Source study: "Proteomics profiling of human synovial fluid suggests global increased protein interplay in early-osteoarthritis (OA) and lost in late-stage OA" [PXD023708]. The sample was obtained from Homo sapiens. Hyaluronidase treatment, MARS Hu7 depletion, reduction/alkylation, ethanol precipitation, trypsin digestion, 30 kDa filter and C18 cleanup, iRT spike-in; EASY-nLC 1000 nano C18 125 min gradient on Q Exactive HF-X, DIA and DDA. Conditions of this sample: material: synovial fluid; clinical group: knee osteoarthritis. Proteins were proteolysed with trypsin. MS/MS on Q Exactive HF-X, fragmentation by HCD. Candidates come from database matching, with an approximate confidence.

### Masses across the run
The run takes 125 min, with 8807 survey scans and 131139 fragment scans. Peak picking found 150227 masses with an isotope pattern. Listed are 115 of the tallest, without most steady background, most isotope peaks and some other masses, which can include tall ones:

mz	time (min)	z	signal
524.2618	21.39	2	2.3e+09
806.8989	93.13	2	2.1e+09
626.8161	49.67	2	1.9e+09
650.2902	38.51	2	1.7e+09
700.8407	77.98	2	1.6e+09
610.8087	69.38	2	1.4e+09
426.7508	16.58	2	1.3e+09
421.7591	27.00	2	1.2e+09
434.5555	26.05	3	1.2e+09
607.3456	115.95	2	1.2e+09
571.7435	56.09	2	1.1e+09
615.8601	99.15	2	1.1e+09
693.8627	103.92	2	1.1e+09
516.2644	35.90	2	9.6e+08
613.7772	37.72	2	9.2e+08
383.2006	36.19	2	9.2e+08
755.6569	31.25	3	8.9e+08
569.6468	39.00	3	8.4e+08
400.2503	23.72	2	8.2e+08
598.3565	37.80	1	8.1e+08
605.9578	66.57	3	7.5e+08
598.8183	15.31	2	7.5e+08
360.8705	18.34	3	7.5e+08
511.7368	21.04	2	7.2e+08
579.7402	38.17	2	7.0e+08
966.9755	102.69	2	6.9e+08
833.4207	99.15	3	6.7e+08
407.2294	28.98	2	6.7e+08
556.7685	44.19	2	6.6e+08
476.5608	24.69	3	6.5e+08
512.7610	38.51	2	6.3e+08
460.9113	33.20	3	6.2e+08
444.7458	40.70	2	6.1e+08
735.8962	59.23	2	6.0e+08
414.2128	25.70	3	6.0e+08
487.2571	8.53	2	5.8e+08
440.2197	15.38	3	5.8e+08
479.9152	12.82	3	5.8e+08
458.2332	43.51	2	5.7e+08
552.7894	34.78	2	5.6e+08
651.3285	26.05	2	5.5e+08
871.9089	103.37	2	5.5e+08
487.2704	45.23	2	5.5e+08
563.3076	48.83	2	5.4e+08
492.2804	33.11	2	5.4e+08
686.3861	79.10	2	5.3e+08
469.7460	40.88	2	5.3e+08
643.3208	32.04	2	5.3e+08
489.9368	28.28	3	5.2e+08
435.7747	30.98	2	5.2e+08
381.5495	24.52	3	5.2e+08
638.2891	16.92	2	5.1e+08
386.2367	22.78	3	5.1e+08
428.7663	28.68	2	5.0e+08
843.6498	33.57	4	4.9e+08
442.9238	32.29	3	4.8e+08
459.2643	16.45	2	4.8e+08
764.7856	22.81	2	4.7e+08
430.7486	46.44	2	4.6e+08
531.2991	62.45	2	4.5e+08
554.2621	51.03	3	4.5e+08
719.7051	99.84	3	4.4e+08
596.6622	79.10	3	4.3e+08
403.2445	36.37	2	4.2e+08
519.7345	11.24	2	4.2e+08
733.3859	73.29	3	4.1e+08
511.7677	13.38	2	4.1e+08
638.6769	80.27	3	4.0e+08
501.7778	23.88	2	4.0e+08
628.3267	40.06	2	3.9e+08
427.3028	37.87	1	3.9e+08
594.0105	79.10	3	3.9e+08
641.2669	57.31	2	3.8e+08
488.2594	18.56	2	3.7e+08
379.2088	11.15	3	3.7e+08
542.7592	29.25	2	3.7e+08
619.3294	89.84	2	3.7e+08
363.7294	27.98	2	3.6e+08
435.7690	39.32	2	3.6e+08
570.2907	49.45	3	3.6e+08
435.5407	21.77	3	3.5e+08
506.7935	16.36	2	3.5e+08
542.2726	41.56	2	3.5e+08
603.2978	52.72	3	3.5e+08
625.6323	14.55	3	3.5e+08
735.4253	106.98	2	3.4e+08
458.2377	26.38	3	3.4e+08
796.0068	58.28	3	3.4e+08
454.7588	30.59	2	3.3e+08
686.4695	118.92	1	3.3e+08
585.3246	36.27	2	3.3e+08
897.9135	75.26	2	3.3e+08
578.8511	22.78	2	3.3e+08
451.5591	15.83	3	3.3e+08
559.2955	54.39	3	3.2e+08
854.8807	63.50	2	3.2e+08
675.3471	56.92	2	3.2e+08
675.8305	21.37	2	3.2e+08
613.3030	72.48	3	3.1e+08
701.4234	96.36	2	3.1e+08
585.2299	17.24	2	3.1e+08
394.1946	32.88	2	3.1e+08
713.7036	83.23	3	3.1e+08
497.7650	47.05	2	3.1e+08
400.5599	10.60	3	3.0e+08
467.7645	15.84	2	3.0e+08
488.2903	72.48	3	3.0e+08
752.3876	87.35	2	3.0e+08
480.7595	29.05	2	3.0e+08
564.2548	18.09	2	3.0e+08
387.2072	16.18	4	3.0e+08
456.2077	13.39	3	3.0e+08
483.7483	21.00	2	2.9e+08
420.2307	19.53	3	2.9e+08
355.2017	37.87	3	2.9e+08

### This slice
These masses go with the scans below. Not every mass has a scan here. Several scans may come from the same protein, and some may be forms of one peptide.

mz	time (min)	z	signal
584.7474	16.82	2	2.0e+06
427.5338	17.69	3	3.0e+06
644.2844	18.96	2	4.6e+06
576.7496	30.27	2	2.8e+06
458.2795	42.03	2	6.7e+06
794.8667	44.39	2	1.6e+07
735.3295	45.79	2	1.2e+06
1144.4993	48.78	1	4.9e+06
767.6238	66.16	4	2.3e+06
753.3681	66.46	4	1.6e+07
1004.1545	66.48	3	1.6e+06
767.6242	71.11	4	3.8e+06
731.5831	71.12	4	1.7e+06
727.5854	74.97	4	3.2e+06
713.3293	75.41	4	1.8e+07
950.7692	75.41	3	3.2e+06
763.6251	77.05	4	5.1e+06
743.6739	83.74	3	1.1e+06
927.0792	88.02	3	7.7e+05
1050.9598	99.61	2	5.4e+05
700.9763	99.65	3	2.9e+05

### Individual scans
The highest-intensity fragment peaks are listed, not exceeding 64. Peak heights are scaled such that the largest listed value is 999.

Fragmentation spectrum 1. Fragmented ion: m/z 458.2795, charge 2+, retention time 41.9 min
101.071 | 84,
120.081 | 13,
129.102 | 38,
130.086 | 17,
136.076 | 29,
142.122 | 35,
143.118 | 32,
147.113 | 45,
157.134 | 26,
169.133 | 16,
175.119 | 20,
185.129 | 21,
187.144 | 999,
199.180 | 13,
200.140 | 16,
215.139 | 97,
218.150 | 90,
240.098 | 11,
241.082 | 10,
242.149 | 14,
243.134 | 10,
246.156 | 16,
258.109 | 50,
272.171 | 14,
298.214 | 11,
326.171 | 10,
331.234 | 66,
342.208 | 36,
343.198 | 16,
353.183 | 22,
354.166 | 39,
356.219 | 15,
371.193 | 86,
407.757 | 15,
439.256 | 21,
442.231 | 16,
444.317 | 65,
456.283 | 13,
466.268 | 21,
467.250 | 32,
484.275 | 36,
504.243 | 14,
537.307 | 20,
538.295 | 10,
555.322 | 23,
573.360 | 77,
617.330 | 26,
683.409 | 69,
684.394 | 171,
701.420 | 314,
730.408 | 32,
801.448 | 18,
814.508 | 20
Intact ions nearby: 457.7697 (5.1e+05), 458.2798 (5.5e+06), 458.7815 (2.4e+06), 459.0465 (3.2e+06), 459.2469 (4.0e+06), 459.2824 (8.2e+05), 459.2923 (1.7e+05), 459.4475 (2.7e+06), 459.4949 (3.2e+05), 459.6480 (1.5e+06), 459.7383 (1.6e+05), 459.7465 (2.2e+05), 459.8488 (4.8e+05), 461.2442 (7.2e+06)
Peak assignments:
y1 +K: 147.113
y2 +A: 218.150
y3 +L: 331.234
y4 +L: 444.317
y5 +E: 573.360
y6 +Q: 701.420
y7 +I: 814.508
y7++: 407.757
b2 +TI: 215.139
b3 +Q: 343.198
y1-H2O: 129.102
y1-NH3: 130.086
y2-H2O: 200.140
y6-H2O: 683.409
y6-NH3: 684.394
y6-H2O++: 342.208
b3-NH3: 326.171
a2: 187.144
internal LA-CO: 157.134
internal LA: 185.129
internal QE-H2O: 240.098
internal IQ: 242.149
internal EL: 243.134
internal QE: 258.109
internal LLA: 298.214
internal IQE-H2O: 353.183
internal ELL: 356.219
internal IQE: 371.193
internal IQEL: 484.275
imm Q: 101.071
Match: TIQELLAK - 0.99
From: Inter-alpha-trypsin inhibitor heavy chain H1 (ITIH1, P19827)

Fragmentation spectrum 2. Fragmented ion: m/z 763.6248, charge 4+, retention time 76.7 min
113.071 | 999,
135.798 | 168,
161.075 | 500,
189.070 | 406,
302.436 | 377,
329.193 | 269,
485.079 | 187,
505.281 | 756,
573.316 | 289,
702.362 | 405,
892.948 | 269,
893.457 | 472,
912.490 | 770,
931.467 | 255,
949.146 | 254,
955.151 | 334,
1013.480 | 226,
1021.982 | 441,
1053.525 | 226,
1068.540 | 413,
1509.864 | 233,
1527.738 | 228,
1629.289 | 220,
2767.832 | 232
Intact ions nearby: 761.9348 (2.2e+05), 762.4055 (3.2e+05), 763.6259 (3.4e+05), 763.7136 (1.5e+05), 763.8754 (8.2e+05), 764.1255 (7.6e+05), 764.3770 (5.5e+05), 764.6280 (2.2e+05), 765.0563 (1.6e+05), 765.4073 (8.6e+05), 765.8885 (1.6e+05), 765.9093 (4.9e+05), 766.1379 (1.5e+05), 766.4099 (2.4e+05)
Peak assignments:
y3 +GPR: 329.193
y5 +ML: 573.316
y6 +E: 702.362
y8 +PL: 912.490
y9++ +P: 505.281
y19++: 1068.540
y25+++: 931.467
y26+++ +A: 955.151
b2 +GM: 189.070
b10: 1013.480
b14: 1527.738
b19++: 1021.982
a2: 161.075
Match: GMADQDGLKPTIDK(cam)PSEDSPPLEMLGPR - 0.30 or something else - 0.70
From: Inter-alpha-trypsin inhibitor heavy chain H1 (ITIH1, P19827), if the peptide is right

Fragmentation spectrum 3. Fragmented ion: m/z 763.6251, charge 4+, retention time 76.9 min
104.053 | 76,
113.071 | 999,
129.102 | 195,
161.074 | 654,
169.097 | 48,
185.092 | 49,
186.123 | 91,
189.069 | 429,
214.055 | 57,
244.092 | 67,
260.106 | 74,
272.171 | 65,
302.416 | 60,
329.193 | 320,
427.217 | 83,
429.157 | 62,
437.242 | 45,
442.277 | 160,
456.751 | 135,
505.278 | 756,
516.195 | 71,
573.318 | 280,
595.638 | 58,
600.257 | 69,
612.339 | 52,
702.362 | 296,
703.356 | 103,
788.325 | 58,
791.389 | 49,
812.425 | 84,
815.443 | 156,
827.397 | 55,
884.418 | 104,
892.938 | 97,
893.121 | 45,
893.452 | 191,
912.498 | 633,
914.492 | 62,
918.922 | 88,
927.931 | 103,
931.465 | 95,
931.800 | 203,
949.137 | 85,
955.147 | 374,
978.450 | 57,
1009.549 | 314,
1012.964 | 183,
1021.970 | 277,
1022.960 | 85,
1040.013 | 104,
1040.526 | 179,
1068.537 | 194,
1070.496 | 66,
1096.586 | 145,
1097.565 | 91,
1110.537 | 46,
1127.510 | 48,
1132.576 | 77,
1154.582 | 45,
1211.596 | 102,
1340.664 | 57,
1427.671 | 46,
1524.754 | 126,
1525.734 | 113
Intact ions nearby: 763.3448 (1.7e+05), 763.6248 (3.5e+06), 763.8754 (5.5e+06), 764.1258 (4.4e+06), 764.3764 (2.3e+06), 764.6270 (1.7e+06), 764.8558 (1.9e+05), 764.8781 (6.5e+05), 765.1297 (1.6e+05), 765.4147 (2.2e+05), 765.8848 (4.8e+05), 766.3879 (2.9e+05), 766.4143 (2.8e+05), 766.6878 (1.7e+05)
Peak assignments:
y2 +PR: 272.171
y3 +G: 329.193
y4 +L: 442.277
y5 +M: 573.318
y6 +E: 702.362
y7 +L: 815.443
y8 +P: 912.498
y8++: 456.751
y9 +P: 1009.549
y9++: 505.278
y10 +S: 1096.586
y13 +SED: 1427.671
y19++: 1068.537
y20++ +K: 1132.576
y24+++: 893.121
y25+++ +D: 931.465
y26+++ +A: 955.147
b2 +GM: 189.069
b3 +A: 260.106
b8: 788.325
b18++: 978.450
b19++ +S: 1021.970
b20++ +P: 1070.496
b19-H2O++: 1012.964
a2: 161.074
internal PS: 185.092
internal DQ: 244.092
internal PTID: 427.217
internal PPLE: 437.242
internal PSEDS: 516.195
internal PTIDK(cam): 612.339
imm M: 104.053
y25+++ isotope: 931.800
Match: GMADQDGLKPTIDK(cam)PSEDSPPLEMLGPR - 0.50 or GMADQDGLK(cam)PTIDKPSEDSPPLEMLGPR - 0.10 or something else - 0.40
From: Inter-alpha-trypsin inhibitor heavy chain H1 (ITIH1, P19827), if the peptide is right

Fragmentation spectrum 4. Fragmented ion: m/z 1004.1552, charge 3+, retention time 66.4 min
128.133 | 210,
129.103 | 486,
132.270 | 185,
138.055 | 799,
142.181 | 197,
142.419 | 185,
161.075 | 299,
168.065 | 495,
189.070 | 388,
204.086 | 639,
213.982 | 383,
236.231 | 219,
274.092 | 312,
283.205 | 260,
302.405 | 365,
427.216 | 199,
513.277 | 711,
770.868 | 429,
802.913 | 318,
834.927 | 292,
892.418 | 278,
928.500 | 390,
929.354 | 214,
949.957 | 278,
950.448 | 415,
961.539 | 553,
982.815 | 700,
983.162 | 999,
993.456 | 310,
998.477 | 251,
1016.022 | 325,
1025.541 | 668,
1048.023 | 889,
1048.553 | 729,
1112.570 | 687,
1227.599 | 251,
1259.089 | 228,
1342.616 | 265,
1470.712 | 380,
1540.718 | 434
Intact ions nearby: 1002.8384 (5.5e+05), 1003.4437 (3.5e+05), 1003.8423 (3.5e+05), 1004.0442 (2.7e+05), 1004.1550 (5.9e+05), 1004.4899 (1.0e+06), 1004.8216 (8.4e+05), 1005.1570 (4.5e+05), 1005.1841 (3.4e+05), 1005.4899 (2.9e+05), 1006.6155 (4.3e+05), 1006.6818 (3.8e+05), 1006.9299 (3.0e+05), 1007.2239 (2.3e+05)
Peak assignments:
y8: 928.500
y9 +P: 1025.541
y9++: 513.277
y10 +S: 1112.570
y14: 1540.718
y14++: 770.868
y15++ +K: 834.927
y19++: 1048.023
b2 +GM: 189.070
b12: 1227.599
b13 +D: 1342.616
b14 +K: 1470.712
b17++ +PSE: 892.418
b18++ +D: 949.957
b19++ +S: 993.456
y9-CH4SO: 961.539
y15-CH4SO++: 802.913
y19-CH4SO++: 1016.022
a2: 161.075
p-CH4SO+++: 982.815
p-NH3+++: 998.477
internal PTID: 427.216
Match: GMADQDGLKPTIDKPSEDSPPLEM(ox)LGPR - 0.90
From: Inter-alpha-trypsin inhibitor heavy chain H1 (ITIH1, P19827)

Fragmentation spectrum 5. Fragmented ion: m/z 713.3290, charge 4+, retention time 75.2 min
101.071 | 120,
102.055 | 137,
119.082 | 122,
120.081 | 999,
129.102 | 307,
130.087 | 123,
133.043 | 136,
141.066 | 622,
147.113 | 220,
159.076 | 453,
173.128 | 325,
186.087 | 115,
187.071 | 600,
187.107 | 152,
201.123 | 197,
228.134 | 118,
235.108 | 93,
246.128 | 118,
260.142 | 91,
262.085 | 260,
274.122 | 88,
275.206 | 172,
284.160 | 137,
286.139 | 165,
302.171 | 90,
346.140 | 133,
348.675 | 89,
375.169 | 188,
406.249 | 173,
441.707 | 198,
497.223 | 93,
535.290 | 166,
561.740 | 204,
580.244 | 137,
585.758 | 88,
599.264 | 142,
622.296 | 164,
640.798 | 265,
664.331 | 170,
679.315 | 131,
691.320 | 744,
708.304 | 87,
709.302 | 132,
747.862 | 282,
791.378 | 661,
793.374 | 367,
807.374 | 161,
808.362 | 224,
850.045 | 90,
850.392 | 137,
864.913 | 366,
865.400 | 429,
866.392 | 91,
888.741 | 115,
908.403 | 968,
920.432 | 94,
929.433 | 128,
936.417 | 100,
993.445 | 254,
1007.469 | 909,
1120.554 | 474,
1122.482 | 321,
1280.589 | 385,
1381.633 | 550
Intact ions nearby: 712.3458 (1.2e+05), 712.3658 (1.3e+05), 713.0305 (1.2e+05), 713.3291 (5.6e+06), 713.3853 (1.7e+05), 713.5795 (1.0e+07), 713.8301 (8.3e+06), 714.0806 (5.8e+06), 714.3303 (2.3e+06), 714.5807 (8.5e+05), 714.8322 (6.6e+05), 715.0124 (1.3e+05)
Peak assignments:
y1 +K: 147.113
y2 +K: 275.206
y3 +M: 406.249
y4 +E: 535.290
y5 +E: 664.331
y6 +E: 793.374
y7 +D: 908.403
y8 +V: 1007.469
y9 +L: 1120.554
y10 +C(cam): 1280.589
y10++: 640.798
y11 +T: 1381.633
y11++: 691.320
y12++ +I: 747.862
y13++ +S: 791.378
y14++ +F: 864.913
y15++ +E: 929.433
y23+++: 888.741
b2 +AD: 187.071
b3 +V: 286.139
b6 +QAH: 622.296
b7 +G: 679.315
b8 +E: 808.362
b10 +GQ: 993.445
b10++: 497.223
b11 +E: 1122.482
b11++: 561.740
y1-H2O: 129.102
y1-NH3: 130.087
y15-H2O++: 920.432
a2: 159.076
internal SI-CO: 173.128
internal GQ: 186.087
internal SI: 201.123
internal VQ: 228.134
internal FS: 235.108
internal C(cam)L-CO: 246.128
internal MK: 260.142
internal TC(cam): 262.085
internal C(cam)L: 274.122
internal SIT-H2O: 284.160
internal SIT: 302.171
internal ITC(cam): 375.169
imm Q: 101.071
imm E: 102.055
imm F: 120.081
imm C(cam): 133.043
Match: ADVQAHGEGQEFSITC(cam)LVDEEEMKK - 0.99
From: Inter-alpha-trypsin inhibitor heavy chain H1 (ITIH1, P19827)

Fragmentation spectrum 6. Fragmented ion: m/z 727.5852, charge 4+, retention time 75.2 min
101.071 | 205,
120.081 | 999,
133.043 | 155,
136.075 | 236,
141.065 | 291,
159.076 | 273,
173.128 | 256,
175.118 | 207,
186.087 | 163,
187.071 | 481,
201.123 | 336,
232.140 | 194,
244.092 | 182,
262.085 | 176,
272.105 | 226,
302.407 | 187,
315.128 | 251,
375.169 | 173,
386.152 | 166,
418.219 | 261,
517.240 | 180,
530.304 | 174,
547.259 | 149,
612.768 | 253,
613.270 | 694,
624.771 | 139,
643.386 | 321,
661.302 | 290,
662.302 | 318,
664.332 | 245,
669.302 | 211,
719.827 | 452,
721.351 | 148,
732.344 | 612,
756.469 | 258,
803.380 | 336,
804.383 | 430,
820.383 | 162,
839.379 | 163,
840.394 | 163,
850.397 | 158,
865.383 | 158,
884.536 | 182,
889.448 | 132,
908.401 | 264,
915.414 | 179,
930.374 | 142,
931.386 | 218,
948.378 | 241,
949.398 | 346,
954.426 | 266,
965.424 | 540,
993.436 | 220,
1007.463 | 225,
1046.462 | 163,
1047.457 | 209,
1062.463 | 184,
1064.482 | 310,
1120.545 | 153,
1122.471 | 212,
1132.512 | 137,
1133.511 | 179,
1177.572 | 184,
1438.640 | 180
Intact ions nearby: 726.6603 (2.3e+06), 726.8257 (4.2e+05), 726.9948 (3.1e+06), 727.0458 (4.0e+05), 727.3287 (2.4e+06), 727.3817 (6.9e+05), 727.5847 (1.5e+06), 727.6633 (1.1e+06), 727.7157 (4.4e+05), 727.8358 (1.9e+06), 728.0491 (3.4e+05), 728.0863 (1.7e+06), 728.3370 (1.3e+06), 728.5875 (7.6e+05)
Peak assignments:
y3++ +MK(cam)K: 232.140
y5 +EE: 721.351
y6 +E: 850.397
y7 +D: 965.424
y8 +V: 1064.482
y9 +L: 1177.572
y10++ +C(cam): 669.302
y11 +T: 1438.640
y11++: 719.827
b2 +AD: 187.071
b9: 865.383
b10 +Q: 993.436
b11 +E: 1122.471
y8-H2O: 1046.462
y8-NH3: 1047.457
b7-H2O: 661.302
b7-NH3: 662.302
a2: 159.076
internal GEG: 244.092
internal EGQ: 315.128
internal ITC(cam): 375.169
imm Q: 101.071
imm F: 120.081
imm C(cam): 133.043
Match: ADVQAHGEGQEFSITC(cam)LVDEEEMK(cam)K - 0.40 or ADVQAHGEGQEFSITC(cam)LVDEEEM(cam)KK - 0.10 or ADVQAHGEGQEFSITC(cam)LVDEEEMKK(cam) - 0.05 or something else - 0.45
From: Inter-alpha-trypsin inhibitor heavy chain H1 (ITIH1, P19827), if the peptide is right

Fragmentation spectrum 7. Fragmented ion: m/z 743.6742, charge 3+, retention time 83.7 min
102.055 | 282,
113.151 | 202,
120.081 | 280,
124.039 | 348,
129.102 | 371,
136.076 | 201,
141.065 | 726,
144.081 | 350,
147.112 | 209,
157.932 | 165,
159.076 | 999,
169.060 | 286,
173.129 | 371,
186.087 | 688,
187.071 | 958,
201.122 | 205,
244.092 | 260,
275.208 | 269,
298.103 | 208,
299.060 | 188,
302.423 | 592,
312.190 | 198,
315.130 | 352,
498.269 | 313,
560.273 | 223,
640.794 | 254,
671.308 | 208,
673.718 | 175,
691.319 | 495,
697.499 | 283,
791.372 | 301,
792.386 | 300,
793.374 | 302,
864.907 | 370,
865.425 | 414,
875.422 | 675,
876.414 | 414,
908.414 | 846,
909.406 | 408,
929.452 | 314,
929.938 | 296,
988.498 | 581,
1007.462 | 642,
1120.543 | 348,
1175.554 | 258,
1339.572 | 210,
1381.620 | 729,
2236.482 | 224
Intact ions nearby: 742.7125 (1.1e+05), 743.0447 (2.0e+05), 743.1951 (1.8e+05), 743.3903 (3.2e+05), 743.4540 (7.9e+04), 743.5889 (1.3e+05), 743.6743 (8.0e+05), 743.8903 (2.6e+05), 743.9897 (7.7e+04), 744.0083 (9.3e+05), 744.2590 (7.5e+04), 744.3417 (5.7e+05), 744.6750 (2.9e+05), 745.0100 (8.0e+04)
Against scan 5, this peptide measures about 621.29 Da lighter. The peaks in common include scan 5's y8, y9, y10++, y11, y11++, y13++, y14++ and y15++. Moved by the same mass: scan 5's b8 to 187.071 (b2 here).
Peak assignments:
y1 +K: 147.112
y2 +K: 275.208
y6: 793.374
y7 +D: 908.414
y8 +V: 1007.462
y9 +L: 1120.543
y10++ +C(cam): 640.794
y11 +T: 1381.620
y11++: 691.319
y13++ +SI: 791.372
y14++ +F: 864.907
y15++ +E: 929.452
b2 +GE: 187.071
b3 +G: 244.092
y1-H2O: 129.102
b2-H2O: 169.060
a2: 159.076
internal SI-CO: 173.129
internal GQ: 186.087
internal SI: 201.122
internal EGQ: 315.130
imm E: 102.055
imm F: 120.081
Match: GEGQEFSITC(cam)LVDEEEMKK - 0.99
From: Inter-alpha-trypsin inhibitor heavy chain H1 (ITIH1, P19827)

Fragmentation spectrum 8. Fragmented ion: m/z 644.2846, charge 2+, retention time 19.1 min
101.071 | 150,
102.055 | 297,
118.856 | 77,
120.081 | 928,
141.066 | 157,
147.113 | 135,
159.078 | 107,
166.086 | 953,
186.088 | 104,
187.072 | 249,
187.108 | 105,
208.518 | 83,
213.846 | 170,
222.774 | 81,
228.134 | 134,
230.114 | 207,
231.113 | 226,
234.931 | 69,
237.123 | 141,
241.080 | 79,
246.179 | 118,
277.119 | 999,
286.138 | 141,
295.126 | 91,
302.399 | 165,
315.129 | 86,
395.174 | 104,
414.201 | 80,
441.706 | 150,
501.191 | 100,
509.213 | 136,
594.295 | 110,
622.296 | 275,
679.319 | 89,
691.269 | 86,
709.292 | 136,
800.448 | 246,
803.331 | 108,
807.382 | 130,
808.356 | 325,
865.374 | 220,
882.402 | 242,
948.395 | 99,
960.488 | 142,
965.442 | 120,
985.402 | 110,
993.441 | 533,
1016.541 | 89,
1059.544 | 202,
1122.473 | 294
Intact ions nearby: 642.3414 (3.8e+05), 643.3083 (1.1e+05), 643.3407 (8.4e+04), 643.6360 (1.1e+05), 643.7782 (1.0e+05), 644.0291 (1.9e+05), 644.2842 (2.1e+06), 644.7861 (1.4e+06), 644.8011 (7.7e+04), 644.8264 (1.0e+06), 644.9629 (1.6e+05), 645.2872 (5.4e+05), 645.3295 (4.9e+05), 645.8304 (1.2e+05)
Compared with scan 5, the neutral mass is about 1562.73 Da lighter. Recurring here: scan 5's b2, b3, b6, b7, b8, b10 and b11.
Peak assignments:
y1 +F: 166.086
y2 +E: 295.126
y7: 803.331
b2 +AD: 187.072
b3 +V: 286.138
b4 +Q: 414.201
b6 +AH: 622.296
b7 +G: 679.319
b8 +E: 808.356
b9 +G: 865.374
b10 +Q: 993.441
b11 +E: 1122.473
y2-H2O: 277.119
y9-NH3: 985.402
a2: 159.078
a6: 594.295
a10: 965.442
internal GQ: 186.088
internal VQ: 228.134
internal EGQ: 315.129
imm Q: 101.071
imm E: 102.055
imm F: 120.081
Match: ADVQAHGEGQEF - 0.99
From: Inter-alpha-trypsin inhibitor heavy chain H1 (ITIH1, P19827)

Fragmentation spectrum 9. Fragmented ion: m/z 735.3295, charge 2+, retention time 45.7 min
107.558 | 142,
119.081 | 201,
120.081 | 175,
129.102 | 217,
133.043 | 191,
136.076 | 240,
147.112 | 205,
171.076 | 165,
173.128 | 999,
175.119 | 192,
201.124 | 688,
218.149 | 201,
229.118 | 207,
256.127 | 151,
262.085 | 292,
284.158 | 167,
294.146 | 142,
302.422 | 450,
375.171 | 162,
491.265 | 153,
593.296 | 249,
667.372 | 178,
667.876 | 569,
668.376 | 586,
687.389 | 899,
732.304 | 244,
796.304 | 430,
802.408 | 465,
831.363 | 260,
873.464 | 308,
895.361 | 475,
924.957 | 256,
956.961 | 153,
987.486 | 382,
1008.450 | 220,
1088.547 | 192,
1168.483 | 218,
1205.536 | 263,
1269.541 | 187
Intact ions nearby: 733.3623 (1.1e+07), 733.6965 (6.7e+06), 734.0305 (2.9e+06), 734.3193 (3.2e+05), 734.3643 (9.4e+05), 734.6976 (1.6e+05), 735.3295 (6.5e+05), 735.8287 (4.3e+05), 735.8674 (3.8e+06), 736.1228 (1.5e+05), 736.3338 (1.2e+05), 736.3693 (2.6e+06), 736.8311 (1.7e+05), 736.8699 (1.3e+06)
Peak assignments:
y1 +K: 147.112
y2 +M(ox): 294.146
y6: 796.304
y7 +V: 895.361
y8 +L: 1008.450
y9 +C(cam): 1168.483
y10 +T: 1269.541
b2 +SI: 201.124
y1-H2O: 129.102
y6-CH4SO: 732.304
y10-CH4SO: 1205.536
b3-H2O: 284.158
a2: 173.128
internal ITC(cam): 375.171
imm C(cam): 133.043
Match: SITC(cam)LVDEEEM(ox)K - 0.99
From: Inter-alpha-trypsin inhibitor heavy chain H1 (ITIH1, P19827)

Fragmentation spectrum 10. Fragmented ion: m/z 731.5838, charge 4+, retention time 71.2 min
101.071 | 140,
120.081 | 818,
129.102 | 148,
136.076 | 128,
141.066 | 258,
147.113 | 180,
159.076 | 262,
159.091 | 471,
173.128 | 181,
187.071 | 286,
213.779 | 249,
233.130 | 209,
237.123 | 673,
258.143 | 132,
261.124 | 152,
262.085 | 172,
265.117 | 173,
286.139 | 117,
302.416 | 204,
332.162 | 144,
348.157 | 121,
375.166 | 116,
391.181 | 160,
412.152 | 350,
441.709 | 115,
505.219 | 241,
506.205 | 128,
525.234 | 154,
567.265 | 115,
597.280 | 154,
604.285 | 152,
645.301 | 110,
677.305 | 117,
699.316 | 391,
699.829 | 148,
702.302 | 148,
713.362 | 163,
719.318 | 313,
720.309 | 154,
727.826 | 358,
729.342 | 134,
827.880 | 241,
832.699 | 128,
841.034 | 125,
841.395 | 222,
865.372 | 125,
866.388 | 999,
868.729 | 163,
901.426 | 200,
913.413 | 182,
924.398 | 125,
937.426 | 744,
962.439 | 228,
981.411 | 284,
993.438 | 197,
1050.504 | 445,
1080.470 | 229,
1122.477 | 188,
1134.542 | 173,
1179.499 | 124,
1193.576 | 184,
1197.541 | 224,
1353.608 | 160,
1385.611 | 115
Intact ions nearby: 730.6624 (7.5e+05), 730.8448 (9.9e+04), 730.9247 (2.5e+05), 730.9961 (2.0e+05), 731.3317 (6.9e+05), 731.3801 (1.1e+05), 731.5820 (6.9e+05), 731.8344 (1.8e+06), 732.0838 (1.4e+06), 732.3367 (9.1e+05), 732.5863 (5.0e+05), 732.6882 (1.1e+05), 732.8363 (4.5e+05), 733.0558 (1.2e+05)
Compared with scan 5, the neutral mass is about 73.02 Da heavier. Shared peaks include scan 5's b2, b3, b10, b11 and y1. Moved by the same mass: scan 5's y6 to 866.388, y7 to 981.411, y8 to 1080.470, y9 to 1193.576, y10 to 1353.608.
Peak assignments:
y1 +K: 147.113
y6: 866.388
y7 +D: 981.411
y8 +V: 1080.470
y9 +L: 1193.576
y9++: 597.280
y10 +C(cam): 1353.608
y10++: 677.305
y11++ +T: 727.826
y13++ +SI: 827.880
y14++ +F: 901.426
b2 +AD: 187.071
b3 +V: 286.139
b9: 865.372
b10 +Q: 993.438
b11 +E: 1122.477
y1-H2O: 129.102
y10-CH4SO++: 645.301
y11-NH3++: 719.318
b6-H2O: 604.285
b17-H2O++: 913.413
a2: 159.076
a3: 258.143
internal ITC(cam): 375.166
imm Q: 101.071
imm F: 120.081
Match: ADVQAHGEGQEFSITC(cam)LVDEEEM(ox)K(cam)K - 0.55 or ADVQAHGEGQEFSITC(cam)LVDEE(cam)EM(ox)KK - 0.05 or ADVQAHGEGQEFSITC(cam)LVDEEE(cam)M(ox)KK - 0.05 or ADVQAHGEGQEFSITC(cam)LVDE(cam)EEM(ox)KK - 0.05 or something else - 0.30
From: Inter-alpha-trypsin inhibitor heavy chain H1 (ITIH1, P19827), if the peptide is right

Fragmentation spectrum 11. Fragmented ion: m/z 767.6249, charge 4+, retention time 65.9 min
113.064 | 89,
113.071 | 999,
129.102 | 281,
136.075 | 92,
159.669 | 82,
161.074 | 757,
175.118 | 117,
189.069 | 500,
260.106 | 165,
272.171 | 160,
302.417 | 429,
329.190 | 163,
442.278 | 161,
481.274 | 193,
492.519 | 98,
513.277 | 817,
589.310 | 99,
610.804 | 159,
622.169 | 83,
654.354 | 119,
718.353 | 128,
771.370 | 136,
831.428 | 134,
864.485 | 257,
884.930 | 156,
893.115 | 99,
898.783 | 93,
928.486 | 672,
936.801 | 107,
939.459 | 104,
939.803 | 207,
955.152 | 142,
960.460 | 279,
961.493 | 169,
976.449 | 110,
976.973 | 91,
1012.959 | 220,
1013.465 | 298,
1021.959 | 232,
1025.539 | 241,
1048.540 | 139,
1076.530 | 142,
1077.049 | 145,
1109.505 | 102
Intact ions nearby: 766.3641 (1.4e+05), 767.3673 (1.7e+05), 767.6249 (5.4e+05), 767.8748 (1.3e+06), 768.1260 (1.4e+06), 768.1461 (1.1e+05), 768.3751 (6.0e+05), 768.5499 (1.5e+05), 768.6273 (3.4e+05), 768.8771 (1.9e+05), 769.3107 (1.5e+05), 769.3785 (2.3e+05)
Peak assignments:
y1 +R: 175.118
y2 +P: 272.171
y3 +G: 329.190
y4 +L: 442.278
y5 +M(ox): 589.310
y6 +E: 718.353
y7 +L: 831.428
y8 +P: 928.486
y9 +P: 1025.539
y9++: 513.277
y19++: 1076.530
y25+++: 936.801
y26+++ +A: 960.460
b2 +GM: 189.069
b3 +A: 260.106
b10: 1013.465
b19++: 1021.959
y6-CH4SO: 654.354
y8-CH4SO: 864.485
y9-CH4SO++: 481.274
b19-H2O++: 1012.959
a2: 161.074
Match: GMADQDGLKPTIDK(cam)PSEDSPPLEM(ox)LGPR - 0.30 or something else - 0.70
From: Inter-alpha-trypsin inhibitor heavy chain H1 (ITIH1, P19827), if the peptide is right

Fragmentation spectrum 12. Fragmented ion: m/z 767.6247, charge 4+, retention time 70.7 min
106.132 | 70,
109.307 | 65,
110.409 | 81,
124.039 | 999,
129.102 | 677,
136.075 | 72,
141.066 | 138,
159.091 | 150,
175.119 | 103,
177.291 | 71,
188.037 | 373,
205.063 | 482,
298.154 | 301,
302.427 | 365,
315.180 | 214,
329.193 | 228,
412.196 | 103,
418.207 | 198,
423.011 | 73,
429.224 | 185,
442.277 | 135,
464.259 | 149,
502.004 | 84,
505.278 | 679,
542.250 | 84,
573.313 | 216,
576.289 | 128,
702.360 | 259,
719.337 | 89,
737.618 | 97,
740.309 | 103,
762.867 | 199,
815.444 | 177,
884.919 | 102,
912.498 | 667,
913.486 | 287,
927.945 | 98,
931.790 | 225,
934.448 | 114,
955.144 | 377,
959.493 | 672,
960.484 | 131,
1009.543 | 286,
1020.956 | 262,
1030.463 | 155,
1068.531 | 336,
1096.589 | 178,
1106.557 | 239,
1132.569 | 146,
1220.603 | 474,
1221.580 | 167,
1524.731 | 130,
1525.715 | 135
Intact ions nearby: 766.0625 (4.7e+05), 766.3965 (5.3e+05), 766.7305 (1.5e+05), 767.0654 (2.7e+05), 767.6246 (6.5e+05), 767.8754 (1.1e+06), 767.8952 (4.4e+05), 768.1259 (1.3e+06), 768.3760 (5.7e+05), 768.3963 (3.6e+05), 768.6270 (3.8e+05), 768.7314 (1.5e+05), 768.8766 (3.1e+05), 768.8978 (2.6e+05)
Peak assignments:
y1 +R: 175.119
y3 +GP: 329.193
y4 +L: 442.277
y5 +M: 573.313
y6 +E: 702.360
y7 +L: 815.444
y8 +P: 912.498
y9 +P: 1009.543
y9++: 505.278
y10 +S: 1096.589
y14: 1524.731
y14++: 762.867
y19++: 1068.531
y20++ +K: 1132.569
y26+++: 955.144
b2 +GM(ox): 205.063
b20+++: 719.337
y17-H2O++: 960.484
b2-CH4SO: 141.066
b14-H2O: 1525.715
b19-H2O++: 1020.956
Match: GM(ox)ADQDGLKPTIDK(cam)PSEDSPPLEMLGPR - 0.30 or something else - 0.70
From: Inter-alpha-trypsin inhibitor heavy chain H1 (ITIH1, P19827), if the peptide is right

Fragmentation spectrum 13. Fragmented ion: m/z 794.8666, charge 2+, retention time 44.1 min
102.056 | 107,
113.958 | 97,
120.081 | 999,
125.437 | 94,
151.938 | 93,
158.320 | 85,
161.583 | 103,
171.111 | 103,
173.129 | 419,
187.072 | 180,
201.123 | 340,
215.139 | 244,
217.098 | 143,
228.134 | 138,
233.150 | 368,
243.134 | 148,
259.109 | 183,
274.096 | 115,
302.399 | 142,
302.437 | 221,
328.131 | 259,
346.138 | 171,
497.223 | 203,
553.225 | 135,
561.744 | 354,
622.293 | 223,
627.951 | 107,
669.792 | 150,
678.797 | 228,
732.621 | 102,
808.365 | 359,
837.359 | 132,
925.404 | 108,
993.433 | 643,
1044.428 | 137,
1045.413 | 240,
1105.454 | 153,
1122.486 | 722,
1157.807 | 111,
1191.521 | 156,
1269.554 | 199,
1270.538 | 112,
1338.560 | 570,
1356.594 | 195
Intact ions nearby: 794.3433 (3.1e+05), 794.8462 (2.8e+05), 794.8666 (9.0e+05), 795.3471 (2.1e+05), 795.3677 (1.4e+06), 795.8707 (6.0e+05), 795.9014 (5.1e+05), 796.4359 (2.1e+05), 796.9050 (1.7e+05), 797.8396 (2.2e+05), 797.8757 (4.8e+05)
Against scan 8, the neutral mass is about 301.16 Da heavier. The peaks in common include scan 8's b2, b6, b8, b10 and b11.
Peak assignments:
y2 +IT: 233.150
b2 +AD: 187.072
b6: 622.293
b8 +GE: 808.365
b10 +GQ: 993.433
b10++: 497.223
b11 +E: 1122.486
b11++: 561.744
b12 +F: 1269.554
b13 +S: 1356.594
b13++: 678.797
y1-H2O: 102.056
y2-H2O: 215.139
b11-NH3: 1105.454
b11-NH3++: 553.225
b13-H2O: 1338.560
b13-H2O++: 669.792
internal SI-CO: 173.129
internal SI: 201.123
internal VQ: 228.134
imm F: 120.081
Match: ADVQAHGEGQEFSIT - 0.99
From: Inter-alpha-trypsin inhibitor heavy chain H1 (ITIH1, P19827)

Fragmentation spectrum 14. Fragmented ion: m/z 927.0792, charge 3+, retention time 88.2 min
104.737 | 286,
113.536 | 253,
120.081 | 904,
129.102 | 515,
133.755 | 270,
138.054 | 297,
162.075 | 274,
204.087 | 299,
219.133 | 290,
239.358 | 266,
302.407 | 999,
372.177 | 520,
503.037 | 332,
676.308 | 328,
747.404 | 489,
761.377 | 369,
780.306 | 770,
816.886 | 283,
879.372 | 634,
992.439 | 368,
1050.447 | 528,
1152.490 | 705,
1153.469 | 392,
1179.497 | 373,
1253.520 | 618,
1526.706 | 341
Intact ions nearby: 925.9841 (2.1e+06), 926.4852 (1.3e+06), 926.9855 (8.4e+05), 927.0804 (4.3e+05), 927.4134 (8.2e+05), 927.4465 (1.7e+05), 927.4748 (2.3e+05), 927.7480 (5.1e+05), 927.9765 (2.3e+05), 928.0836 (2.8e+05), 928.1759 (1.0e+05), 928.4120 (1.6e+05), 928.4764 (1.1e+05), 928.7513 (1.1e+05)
Peak assignments:
y6: 780.306
y7 +V: 879.372
y9 +C(cam)L: 1152.490
y10 +T: 1253.520
b10: 1050.447
b11 +E: 1179.497
b14 +FSI: 1526.706
y1-H2O: 129.102
imm F: 120.081
Match: ADVQAH(cam)GEGQEFSITC(cam)LVDEEEMK - 0.30 or something else - 0.70
From: Inter-alpha-trypsin inhibitor heavy chain H1 (ITIH1, P19827), if the peptide is right

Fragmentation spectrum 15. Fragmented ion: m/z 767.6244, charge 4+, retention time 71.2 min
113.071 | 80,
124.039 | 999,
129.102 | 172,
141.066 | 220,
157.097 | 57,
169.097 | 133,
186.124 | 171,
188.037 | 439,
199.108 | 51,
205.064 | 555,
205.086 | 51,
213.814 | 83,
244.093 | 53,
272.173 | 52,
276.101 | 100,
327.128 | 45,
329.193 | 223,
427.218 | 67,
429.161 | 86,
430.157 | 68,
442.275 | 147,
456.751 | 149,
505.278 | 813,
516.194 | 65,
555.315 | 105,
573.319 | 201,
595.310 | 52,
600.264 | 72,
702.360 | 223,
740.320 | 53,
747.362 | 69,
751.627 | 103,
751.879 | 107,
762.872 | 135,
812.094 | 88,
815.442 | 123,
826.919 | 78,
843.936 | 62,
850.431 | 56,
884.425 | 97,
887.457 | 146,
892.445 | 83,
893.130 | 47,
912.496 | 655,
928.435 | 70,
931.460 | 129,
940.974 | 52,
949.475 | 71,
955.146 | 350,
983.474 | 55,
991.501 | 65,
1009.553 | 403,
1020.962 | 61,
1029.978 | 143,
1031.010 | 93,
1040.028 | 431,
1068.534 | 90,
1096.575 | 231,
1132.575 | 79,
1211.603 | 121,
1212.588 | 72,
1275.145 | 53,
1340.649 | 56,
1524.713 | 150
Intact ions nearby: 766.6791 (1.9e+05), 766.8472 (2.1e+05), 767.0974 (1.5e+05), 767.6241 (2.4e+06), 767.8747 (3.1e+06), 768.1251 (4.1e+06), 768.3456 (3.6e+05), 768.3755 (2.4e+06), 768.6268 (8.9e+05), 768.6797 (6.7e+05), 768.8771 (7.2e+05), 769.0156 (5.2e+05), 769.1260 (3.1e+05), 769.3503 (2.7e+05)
Peak assignments:
y2 +PR: 272.173
y3 +G: 329.193
y4 +L: 442.275
y5 +M: 573.319
y6 +E: 702.360
y7 +L: 815.442
y8 +P: 912.496
y8++: 456.751
y9 +P: 1009.553
y9++: 505.278
y10 +S: 1096.575
y11 +D: 1211.603
y12 +E: 1340.649
y14 +PS: 1524.713
y14++: 762.872
y15++ +K: 826.919
y16++ +D: 884.425
y17++ +I: 940.974
y18++ +T: 991.501
y19++ +P: 1040.028
y20++ +K(cam): 1132.575
y22+++ +GL: 812.094
y23++ +D: 1275.145
y23+++: 850.431
y24+++ +Q: 893.130
y25+++ +D: 931.460
y26+++ +A: 955.146
b2 +GM(ox): 205.064
b3 +A: 276.101
b19++: 1029.978
y19-H2O++: 1031.010
b2-CH4SO: 141.066
b4-CH4SO: 327.128
b8-CH4SO: 740.320
b19-H2O++: 1020.962
p-CH4SO++++: 751.627
internal PT: 199.108
internal DQ: 244.093
internal PTID: 427.218
internal PSED: 429.161
internal ADQD: 430.157
internal PSEDS: 516.194
internal PTIDK: 555.315
p-CH4SO++++ isotope: 751.879
Match: GM(ox)ADQDGLK(cam)PTIDKPSEDSPPLEMLGPR - 0.70 or something else - 0.30
From: Inter-alpha-trypsin inhibitor heavy chain H1 (ITIH1, P19827), if the peptide is right

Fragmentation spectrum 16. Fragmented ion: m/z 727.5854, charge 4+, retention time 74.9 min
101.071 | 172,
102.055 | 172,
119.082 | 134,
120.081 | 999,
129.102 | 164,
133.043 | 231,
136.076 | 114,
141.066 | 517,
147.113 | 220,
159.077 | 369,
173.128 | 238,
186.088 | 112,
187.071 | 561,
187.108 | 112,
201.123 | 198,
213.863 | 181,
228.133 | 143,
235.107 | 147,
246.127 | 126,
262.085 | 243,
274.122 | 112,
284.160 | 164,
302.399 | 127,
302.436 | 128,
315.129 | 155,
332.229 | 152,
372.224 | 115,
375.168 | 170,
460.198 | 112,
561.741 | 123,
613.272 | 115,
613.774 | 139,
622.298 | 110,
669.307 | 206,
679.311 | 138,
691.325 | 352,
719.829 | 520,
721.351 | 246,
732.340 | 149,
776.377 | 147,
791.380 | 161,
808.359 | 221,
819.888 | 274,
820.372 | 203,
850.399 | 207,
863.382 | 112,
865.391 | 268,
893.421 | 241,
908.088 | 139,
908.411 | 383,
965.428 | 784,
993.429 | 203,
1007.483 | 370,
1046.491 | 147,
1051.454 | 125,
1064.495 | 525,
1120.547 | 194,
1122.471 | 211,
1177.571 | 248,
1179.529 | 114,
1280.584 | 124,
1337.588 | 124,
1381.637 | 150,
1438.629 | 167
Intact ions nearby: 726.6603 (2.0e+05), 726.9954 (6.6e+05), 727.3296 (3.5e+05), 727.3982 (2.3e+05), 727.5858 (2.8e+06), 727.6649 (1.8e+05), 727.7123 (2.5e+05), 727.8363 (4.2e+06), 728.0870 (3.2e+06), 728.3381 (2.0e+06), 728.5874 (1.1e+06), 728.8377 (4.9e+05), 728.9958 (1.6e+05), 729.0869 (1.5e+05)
Against scan 5, this peptide measures about 57.03 Da heavier. The peaks in common include scan 5's b2, b6, b7, b8, b10, b11, b11++ and y1. Shifted by that mass: scan 5's y2 to 332.229, y5 to 721.351, y6 to 850.399, y7 to 965.428, y8 to 1064.495.
Peak assignments:
y1 +K: 147.113
y2 +K(cam): 332.229
y5 +EEM: 721.351
y6 +E: 850.399
y7 +D: 965.428
y8 +V: 1064.495
y9 +L: 1177.571
y10 +C(cam): 1337.588
y10++: 669.307
y11 +T: 1438.629
y11++: 719.829
y12++ +I: 776.377
y13++ +S: 819.888
y14++ +F: 893.421
b2 +AD: 187.071
b6: 622.298
b7 +G: 679.311
b8 +E: 808.359
b9 +G: 865.391
b10 +Q: 993.429
b11 +E: 1122.471
b11++: 561.741
y1-H2O: 129.102
y8-H2O: 1046.491
a2: 159.077
internal SI-CO: 173.128
internal GQ: 186.088
internal SI: 201.123
internal VQ: 228.133
internal FS: 235.107
internal C(cam)L-CO: 246.127
internal TC(cam): 262.085
internal C(cam)L: 274.122
internal EGQ: 315.129
internal ITC(cam): 375.168
imm Q: 101.071
imm E: 102.055
imm F: 120.081
imm C(cam): 133.043
Match: ADVQAHGEGQEFSITC(cam)LVDEEEMK(cam)K - 0.85 or something else - 0.15
From: Inter-alpha-trypsin inhibitor heavy chain H1 (ITIH1, P19827)

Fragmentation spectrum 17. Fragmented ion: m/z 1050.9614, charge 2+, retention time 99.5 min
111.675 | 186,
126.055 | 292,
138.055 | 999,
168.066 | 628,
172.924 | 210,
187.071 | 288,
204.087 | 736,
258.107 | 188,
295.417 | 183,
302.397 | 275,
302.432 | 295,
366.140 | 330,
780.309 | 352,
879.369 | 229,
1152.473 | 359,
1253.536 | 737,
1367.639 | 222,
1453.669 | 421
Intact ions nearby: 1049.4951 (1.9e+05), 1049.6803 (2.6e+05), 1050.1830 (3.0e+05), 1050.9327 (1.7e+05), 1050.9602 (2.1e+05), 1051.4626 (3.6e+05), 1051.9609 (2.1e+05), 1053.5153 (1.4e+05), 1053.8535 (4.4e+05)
Compared with scan 7, the neutral mass is about 128.09 Da lighter. The peaks in common include scan 7's b2. Moved by the same mass: scan 7's y7 to 780.309 (y6 here), y8 to 879.369 (y7 here), y11 to 1253.536 (y10 here).
Peak assignments:
y6: 780.309
y7 +V: 879.369
y9 +C(cam)L: 1152.473
y10 +T: 1253.536
y12 +SI: 1453.669
b2 +GE: 187.071
Match: GEGQEFSITC(cam)LVDEEEMK - 0.90
From: Inter-alpha-trypsin inhibitor heavy chain H1 (ITIH1, P19827)

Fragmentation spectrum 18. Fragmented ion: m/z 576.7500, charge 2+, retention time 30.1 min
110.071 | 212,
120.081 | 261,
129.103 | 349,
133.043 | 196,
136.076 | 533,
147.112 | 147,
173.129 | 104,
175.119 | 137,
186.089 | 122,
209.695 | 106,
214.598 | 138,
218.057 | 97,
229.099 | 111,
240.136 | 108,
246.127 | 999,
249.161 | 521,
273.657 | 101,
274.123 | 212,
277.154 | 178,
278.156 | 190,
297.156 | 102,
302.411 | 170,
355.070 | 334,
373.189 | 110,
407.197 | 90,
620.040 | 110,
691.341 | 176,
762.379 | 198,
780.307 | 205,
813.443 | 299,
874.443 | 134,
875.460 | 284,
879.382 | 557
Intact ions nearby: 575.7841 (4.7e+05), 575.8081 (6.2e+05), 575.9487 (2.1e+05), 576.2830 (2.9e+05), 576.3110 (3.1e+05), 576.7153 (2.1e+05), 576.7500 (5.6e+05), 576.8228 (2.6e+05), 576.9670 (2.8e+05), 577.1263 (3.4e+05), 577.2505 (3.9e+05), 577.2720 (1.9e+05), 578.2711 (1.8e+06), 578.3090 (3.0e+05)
Peak assignments:
y1 +K: 147.112
y2 +M: 278.156
y3 +E: 407.197
y6 +DEE: 780.307
y7 +V: 879.382
b2 +C(cam)L: 274.123
b3 +V: 373.189
y1-H2O: 129.103
a1: 133.043
a2: 246.127
Match: C(cam)LVDEEEMK - 0.99
From: Inter-alpha-trypsin inhibitor heavy chain H1 (ITIH1, P19827)

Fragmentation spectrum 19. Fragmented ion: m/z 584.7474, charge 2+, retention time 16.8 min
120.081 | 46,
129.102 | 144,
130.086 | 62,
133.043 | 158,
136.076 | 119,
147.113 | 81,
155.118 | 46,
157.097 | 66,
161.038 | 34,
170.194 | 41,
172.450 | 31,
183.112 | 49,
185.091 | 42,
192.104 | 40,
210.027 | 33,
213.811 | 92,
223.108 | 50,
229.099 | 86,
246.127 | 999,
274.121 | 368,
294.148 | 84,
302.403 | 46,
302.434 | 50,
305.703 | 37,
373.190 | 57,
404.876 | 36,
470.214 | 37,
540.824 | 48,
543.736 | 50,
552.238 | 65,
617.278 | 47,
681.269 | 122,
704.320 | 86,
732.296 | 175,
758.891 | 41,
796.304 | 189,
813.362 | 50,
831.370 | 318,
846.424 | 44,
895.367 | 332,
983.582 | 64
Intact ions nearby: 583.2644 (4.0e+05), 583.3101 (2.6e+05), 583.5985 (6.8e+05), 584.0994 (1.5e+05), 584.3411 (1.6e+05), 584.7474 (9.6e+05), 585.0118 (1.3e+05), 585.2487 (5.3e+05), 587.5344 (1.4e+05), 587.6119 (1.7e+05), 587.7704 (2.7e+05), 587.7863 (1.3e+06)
Relative to scan 18, the neutral mass is about 15.99 Da heavier. The peaks in common include that scan's b2, b3 and y1. Shifted by that mass: that scan's y2 to 294.148, y6 to 796.304, y7 to 895.367.
Peak assignments:
y1 +K: 147.113
y2 +M(ox): 294.148
y4 +EE: 552.238
y5 +E: 681.269
y6 +D: 796.304
y7 +V: 895.367
b2 +C(cam)L: 274.121
b3 +V: 373.190
y1-H2O: 129.102
y1-NH3: 130.086
y5-CH4SO: 617.278
y7-CH4SO: 831.370
b4-H2O: 470.214
a1: 133.043
a2: 246.127
Match: C(cam)LVDEEEM(ox)K - 0.99
From: Inter-alpha-trypsin inhibitor heavy chain H1 (ITIH1, P19827)

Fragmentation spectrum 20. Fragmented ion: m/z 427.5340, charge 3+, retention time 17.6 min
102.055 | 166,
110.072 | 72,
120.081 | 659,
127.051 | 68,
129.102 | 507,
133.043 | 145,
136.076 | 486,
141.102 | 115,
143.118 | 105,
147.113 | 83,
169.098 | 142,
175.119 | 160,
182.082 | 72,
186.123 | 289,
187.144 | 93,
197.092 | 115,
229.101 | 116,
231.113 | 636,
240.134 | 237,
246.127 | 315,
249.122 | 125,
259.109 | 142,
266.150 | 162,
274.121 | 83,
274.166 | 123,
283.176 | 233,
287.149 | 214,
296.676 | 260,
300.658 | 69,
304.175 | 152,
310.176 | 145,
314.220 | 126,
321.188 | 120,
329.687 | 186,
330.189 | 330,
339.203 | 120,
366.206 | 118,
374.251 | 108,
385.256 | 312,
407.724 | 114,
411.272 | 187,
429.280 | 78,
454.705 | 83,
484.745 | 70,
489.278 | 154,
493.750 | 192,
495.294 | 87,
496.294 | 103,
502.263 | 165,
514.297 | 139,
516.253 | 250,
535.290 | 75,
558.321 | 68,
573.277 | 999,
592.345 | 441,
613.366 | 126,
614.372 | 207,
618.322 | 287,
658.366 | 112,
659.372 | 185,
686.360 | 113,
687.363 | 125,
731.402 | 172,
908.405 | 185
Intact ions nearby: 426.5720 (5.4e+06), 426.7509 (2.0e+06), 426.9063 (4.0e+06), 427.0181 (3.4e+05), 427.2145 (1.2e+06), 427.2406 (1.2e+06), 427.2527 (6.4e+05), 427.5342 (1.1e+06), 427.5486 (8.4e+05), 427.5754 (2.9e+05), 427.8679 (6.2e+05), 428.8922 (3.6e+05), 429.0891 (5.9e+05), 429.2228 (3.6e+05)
Against scan 18, the neutral mass is about 128.09 Da heavier. The peaks in common include that scan's b2 and y1. Moved by the same mass: scan 18's y3 to 535.290 (y4 here), y6 to 908.405 (y7 here).
Peak assignments:
y1 +K: 147.113
y4 +EMK: 535.290
y7 +DEE: 908.405
y7++: 454.705
b2 +C(cam)L: 274.121
y1-H2O: 129.102
a1: 133.043
a2: 246.127
imm E: 102.055
Match: C(cam)LVDEEEMKK - 0.55 or something else - 0.45
From: Inter-alpha-trypsin inhibitor heavy chain H1 (ITIH1, P19827), if the peptide is right

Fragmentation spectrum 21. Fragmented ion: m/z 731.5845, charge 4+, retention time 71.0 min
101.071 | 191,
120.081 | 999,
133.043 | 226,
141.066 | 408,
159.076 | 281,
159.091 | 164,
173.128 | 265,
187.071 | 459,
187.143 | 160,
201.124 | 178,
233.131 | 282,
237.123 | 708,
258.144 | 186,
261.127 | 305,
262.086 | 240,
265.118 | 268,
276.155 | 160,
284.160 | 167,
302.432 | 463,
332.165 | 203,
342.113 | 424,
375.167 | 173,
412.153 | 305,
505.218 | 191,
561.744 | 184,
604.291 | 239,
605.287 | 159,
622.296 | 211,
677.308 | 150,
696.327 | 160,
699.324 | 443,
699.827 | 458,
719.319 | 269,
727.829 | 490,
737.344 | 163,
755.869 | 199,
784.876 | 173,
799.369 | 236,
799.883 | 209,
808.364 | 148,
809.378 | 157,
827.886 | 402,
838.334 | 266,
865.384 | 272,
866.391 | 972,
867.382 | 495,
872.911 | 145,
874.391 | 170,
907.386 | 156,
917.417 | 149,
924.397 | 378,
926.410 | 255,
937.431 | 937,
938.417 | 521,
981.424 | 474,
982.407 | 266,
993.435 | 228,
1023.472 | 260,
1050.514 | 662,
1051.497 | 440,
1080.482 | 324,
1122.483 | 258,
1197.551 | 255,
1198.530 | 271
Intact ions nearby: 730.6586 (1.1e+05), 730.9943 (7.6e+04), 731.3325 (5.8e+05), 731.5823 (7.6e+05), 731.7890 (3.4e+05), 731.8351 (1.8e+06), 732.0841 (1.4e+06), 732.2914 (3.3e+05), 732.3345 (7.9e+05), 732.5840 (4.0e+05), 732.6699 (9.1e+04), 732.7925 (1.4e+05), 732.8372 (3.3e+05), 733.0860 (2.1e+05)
Peak assignments:
y5: 737.344
y6 +E: 866.391
y7 +D: 981.424
y8 +V: 1080.482
y10++ +C(cam)L: 677.308
y11++ +T: 727.829
y13++ +SI: 827.886
b2 +AD: 187.071
b6: 622.296
b8 +GE: 808.364
b9 +G: 865.384
b10 +Q: 993.435
b11 +E: 1122.483
b11++: 561.744
b24+++: 926.410
y7-CH4SO: 917.417
y11-NH3++: 719.319
b6-H2O: 604.291
a2: 159.076
a3: 258.144
internal ITC(cam): 375.167
imm Q: 101.071
imm F: 120.081
imm C(cam): 133.043
Match: ADVQAHGEGQEFSITC(cam)LVDEEEM(ox)K(cam)K - 0.45 or ADVQAHGEGQEFSITC(cam)LVDEEEM(ox)KK(cam) - 0.15 or ADVQAHGEGQEFSITC(cam)LVDEE(cam)EM(ox)KK - 0.05 or ADVQAHGEGQEFSITC(cam)LVDEEE(cam)M(ox)KK - 0.05 or something else - 0.30
From: Inter-alpha-trypsin inhibitor heavy chain H1 (ITIH1, P19827), if the peptide is right

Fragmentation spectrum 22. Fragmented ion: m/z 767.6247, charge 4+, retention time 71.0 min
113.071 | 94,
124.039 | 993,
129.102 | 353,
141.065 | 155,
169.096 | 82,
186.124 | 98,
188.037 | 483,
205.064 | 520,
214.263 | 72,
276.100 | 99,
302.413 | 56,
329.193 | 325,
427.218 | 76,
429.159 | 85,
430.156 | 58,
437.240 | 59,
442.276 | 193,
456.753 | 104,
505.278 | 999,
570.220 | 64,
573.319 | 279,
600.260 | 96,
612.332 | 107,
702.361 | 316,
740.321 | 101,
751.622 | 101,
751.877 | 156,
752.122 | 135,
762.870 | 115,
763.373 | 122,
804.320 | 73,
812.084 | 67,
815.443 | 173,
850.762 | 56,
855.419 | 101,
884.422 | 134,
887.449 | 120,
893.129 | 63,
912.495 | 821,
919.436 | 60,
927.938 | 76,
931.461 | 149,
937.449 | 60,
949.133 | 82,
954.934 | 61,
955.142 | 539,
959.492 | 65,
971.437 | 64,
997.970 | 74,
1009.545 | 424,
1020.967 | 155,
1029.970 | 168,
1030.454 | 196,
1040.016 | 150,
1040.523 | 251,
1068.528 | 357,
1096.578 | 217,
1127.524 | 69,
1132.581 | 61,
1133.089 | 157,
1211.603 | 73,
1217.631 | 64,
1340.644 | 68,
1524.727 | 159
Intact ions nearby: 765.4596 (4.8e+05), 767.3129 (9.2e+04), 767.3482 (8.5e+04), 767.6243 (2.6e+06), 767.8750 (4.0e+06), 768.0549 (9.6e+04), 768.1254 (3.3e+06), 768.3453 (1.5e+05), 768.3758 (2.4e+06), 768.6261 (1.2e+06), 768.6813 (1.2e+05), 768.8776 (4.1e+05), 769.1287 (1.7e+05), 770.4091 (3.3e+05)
Peak assignments:
y3 +GPR: 329.193
y4 +L: 442.276
y5 +M: 573.319
y6 +E: 702.361
y7 +L: 815.443
y8 +P: 912.495
y8++: 456.753
y9 +P: 1009.545
y9++: 505.278
y10 +S: 1096.578
y11 +D: 1211.603
y12 +E: 1340.644
y14 +PS: 1524.727
y14++: 762.870
y16++ +DK: 884.422
y19++ +PTI: 1040.016
y20++ +K(cam): 1132.581
y22++ +GL: 1217.631
y22+++: 812.084
y24+++ +QD: 893.129
y25+++ +D: 931.461
y26+++ +A: 955.142
b2 +GM(ox): 205.064
b3 +A: 276.100
b8: 804.320
b19++: 1029.970
b2-CH4SO: 141.065
b8-CH4SO: 740.321
b16-H2O++: 855.419
b19-H2O++: 1020.967
p-CH4SO++++: 751.622
p-NH3++++: 763.373
internal PTID: 427.218
internal PSED: 429.159
internal ADQD: 430.156
internal PPLE: 437.240
p-CH4SO++++ isotope: 751.877
p-CH4SO++++ 2nd isotope: 752.122
y19++ isotope: 1040.523
y20++ isotope: 1133.089
Match: GM(ox)ADQDGLK(cam)PTIDKPSEDSPPLEMLGPR - 0.40 or GM(ox)ADQDGLKPTIDK(cam)PSEDSPPLEMLGPR - 0.30 or something else - 0.30
From: Inter-alpha-trypsin inhibitor heavy chain H1 (ITIH1, P19827), if the peptide is right

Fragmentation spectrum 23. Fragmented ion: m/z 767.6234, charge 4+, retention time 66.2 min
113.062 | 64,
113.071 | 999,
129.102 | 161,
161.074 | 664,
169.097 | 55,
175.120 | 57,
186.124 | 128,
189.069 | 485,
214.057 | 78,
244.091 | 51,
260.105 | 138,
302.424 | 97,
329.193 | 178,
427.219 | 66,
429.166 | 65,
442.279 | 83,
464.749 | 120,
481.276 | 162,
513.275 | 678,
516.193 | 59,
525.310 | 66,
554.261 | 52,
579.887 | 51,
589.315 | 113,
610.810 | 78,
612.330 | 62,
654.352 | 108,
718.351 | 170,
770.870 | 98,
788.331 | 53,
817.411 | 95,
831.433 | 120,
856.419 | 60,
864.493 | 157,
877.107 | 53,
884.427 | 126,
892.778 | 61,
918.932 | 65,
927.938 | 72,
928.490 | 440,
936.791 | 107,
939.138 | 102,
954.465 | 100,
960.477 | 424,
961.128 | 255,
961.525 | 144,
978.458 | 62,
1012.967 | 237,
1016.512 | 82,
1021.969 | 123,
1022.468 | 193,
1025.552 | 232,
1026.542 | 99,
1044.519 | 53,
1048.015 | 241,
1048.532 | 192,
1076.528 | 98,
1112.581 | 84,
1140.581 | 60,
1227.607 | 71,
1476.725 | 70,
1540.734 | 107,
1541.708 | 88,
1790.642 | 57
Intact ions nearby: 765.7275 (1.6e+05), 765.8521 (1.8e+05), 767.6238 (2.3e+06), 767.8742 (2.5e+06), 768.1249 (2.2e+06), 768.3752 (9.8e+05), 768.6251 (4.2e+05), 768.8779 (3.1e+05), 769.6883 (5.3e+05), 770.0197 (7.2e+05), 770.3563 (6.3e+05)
Peak assignments:
y1 +R: 175.120
y3 +GP: 329.193
y4 +L: 442.279
y5 +M(ox): 589.315
y6 +E: 718.351
y7 +L: 831.433
y8 +P: 928.490
y8++: 464.749
y9 +P: 1025.552
y9++: 513.275
y10 +S: 1112.581
y11 +D: 1227.607
y14 +PSE: 1540.734
y14++: 770.870
y19++: 1048.015
y20++ +K(cam): 1140.581
y22+++ +GL: 817.411
y25+++ +DQD: 936.791
y26+++ +A: 960.477
b2 +GM: 189.069
b3 +A: 260.105
b8: 788.331
b16++: 856.419
b18++ +ED: 978.458
b19++ +S: 1021.969
y6-CH4SO: 654.352
y8-CH4SO: 864.493
y9-CH4SO++: 481.276
y14-CH4SO: 1476.725
b19-H2O++: 1012.967
a2: 161.074
internal DQ: 244.091
internal PTID: 427.219
internal PSEDS: 516.193
b19++ isotope: 1022.468
Match: GMADQDGLK(cam)PTIDKPSEDSPPLEM(ox)LGPR - 0.45 or GMADQDGLKPTIDK(cam)PSEDSPPLEM(ox)LGPR - 0.25 or something else - 0.30
From: Inter-alpha-trypsin inhibitor heavy chain H1 (ITIH1, P19827), if the peptide is right

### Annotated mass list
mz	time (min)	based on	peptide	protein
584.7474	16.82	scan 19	C(cam)LVDEEEM(ox)K	ITIH1
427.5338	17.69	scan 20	C(cam)LVDEEEMKK (uncertain)	ITIH1, if the peptide is right
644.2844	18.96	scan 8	ADVQAHGEGQEF	ITIH1
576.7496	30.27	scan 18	C(cam)LVDEEEMK	ITIH1
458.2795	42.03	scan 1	TIQELLAK	ITIH1
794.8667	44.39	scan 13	ADVQAHGEGQEFSIT	ITIH1
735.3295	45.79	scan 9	SITC(cam)LVDEEEM(ox)K	ITIH1
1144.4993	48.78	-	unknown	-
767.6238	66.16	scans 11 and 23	GMADQDGLK(cam)PTIDKPSEDSPPLEM(ox)LGPR (only a guess)	ITIH1, if the peptide is right
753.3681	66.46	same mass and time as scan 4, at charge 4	GMADQDGLKPTIDKPSEDSPPLEM(ox)LGPR	ITIH1
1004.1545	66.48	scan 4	GMADQDGLKPTIDKPSEDSPPLEM(ox)LGPR	ITIH1
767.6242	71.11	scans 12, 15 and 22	GM(ox)ADQDGLK(cam)PTIDKPSEDSPPLEMLGPR (uncertain)	ITIH1, if the peptide is right
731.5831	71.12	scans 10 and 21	ADVQAHGEGQEFSITC(cam)LVDEEEM(ox)K(cam)K (uncertain)	ITIH1, if the peptide is right
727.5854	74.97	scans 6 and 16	ADVQAHGEGQEFSITC(cam)LVDEEEMK(cam)K	ITIH1
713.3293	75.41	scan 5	ADVQAHGEGQEFSITC(cam)LVDEEEMKK	ITIH1
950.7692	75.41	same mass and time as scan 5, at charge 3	ADVQAHGEGQEFSITC(cam)LVDEEEMKK	ITIH1
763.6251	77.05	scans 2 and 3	GMADQDGLKPTIDK(cam)PSEDSPPLEMLGPR (only a guess)	ITIH1, if the peptide is right
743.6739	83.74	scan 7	GEGQEFSITC(cam)LVDEEEMKK	ITIH1
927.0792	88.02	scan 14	ADVQAH(cam)GEGQEFSITC(cam)LVDEEEMK (only a guess)	ITIH1, if the peptide is right
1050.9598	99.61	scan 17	GEGQEFSITC(cam)LVDEEEMK	ITIH1
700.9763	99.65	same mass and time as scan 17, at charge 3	GEGQEFSITC(cam)LVDEEEMK	ITIH1

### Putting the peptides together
- Scans 1, 4, 5, 7, 8, 9, 13, 16, 17, 18 and 19: 9 peptides of Inter-alpha-trypsin inhibitor heavy chain H1 (ITIH1, P19827). These scans cover residues 525-549, 570-577 and 613-640 of its 911 residues. Scans 2, 3, 6, 10, 11, 12, 14, 15, 20, 21, 22 and 23 may belong here too.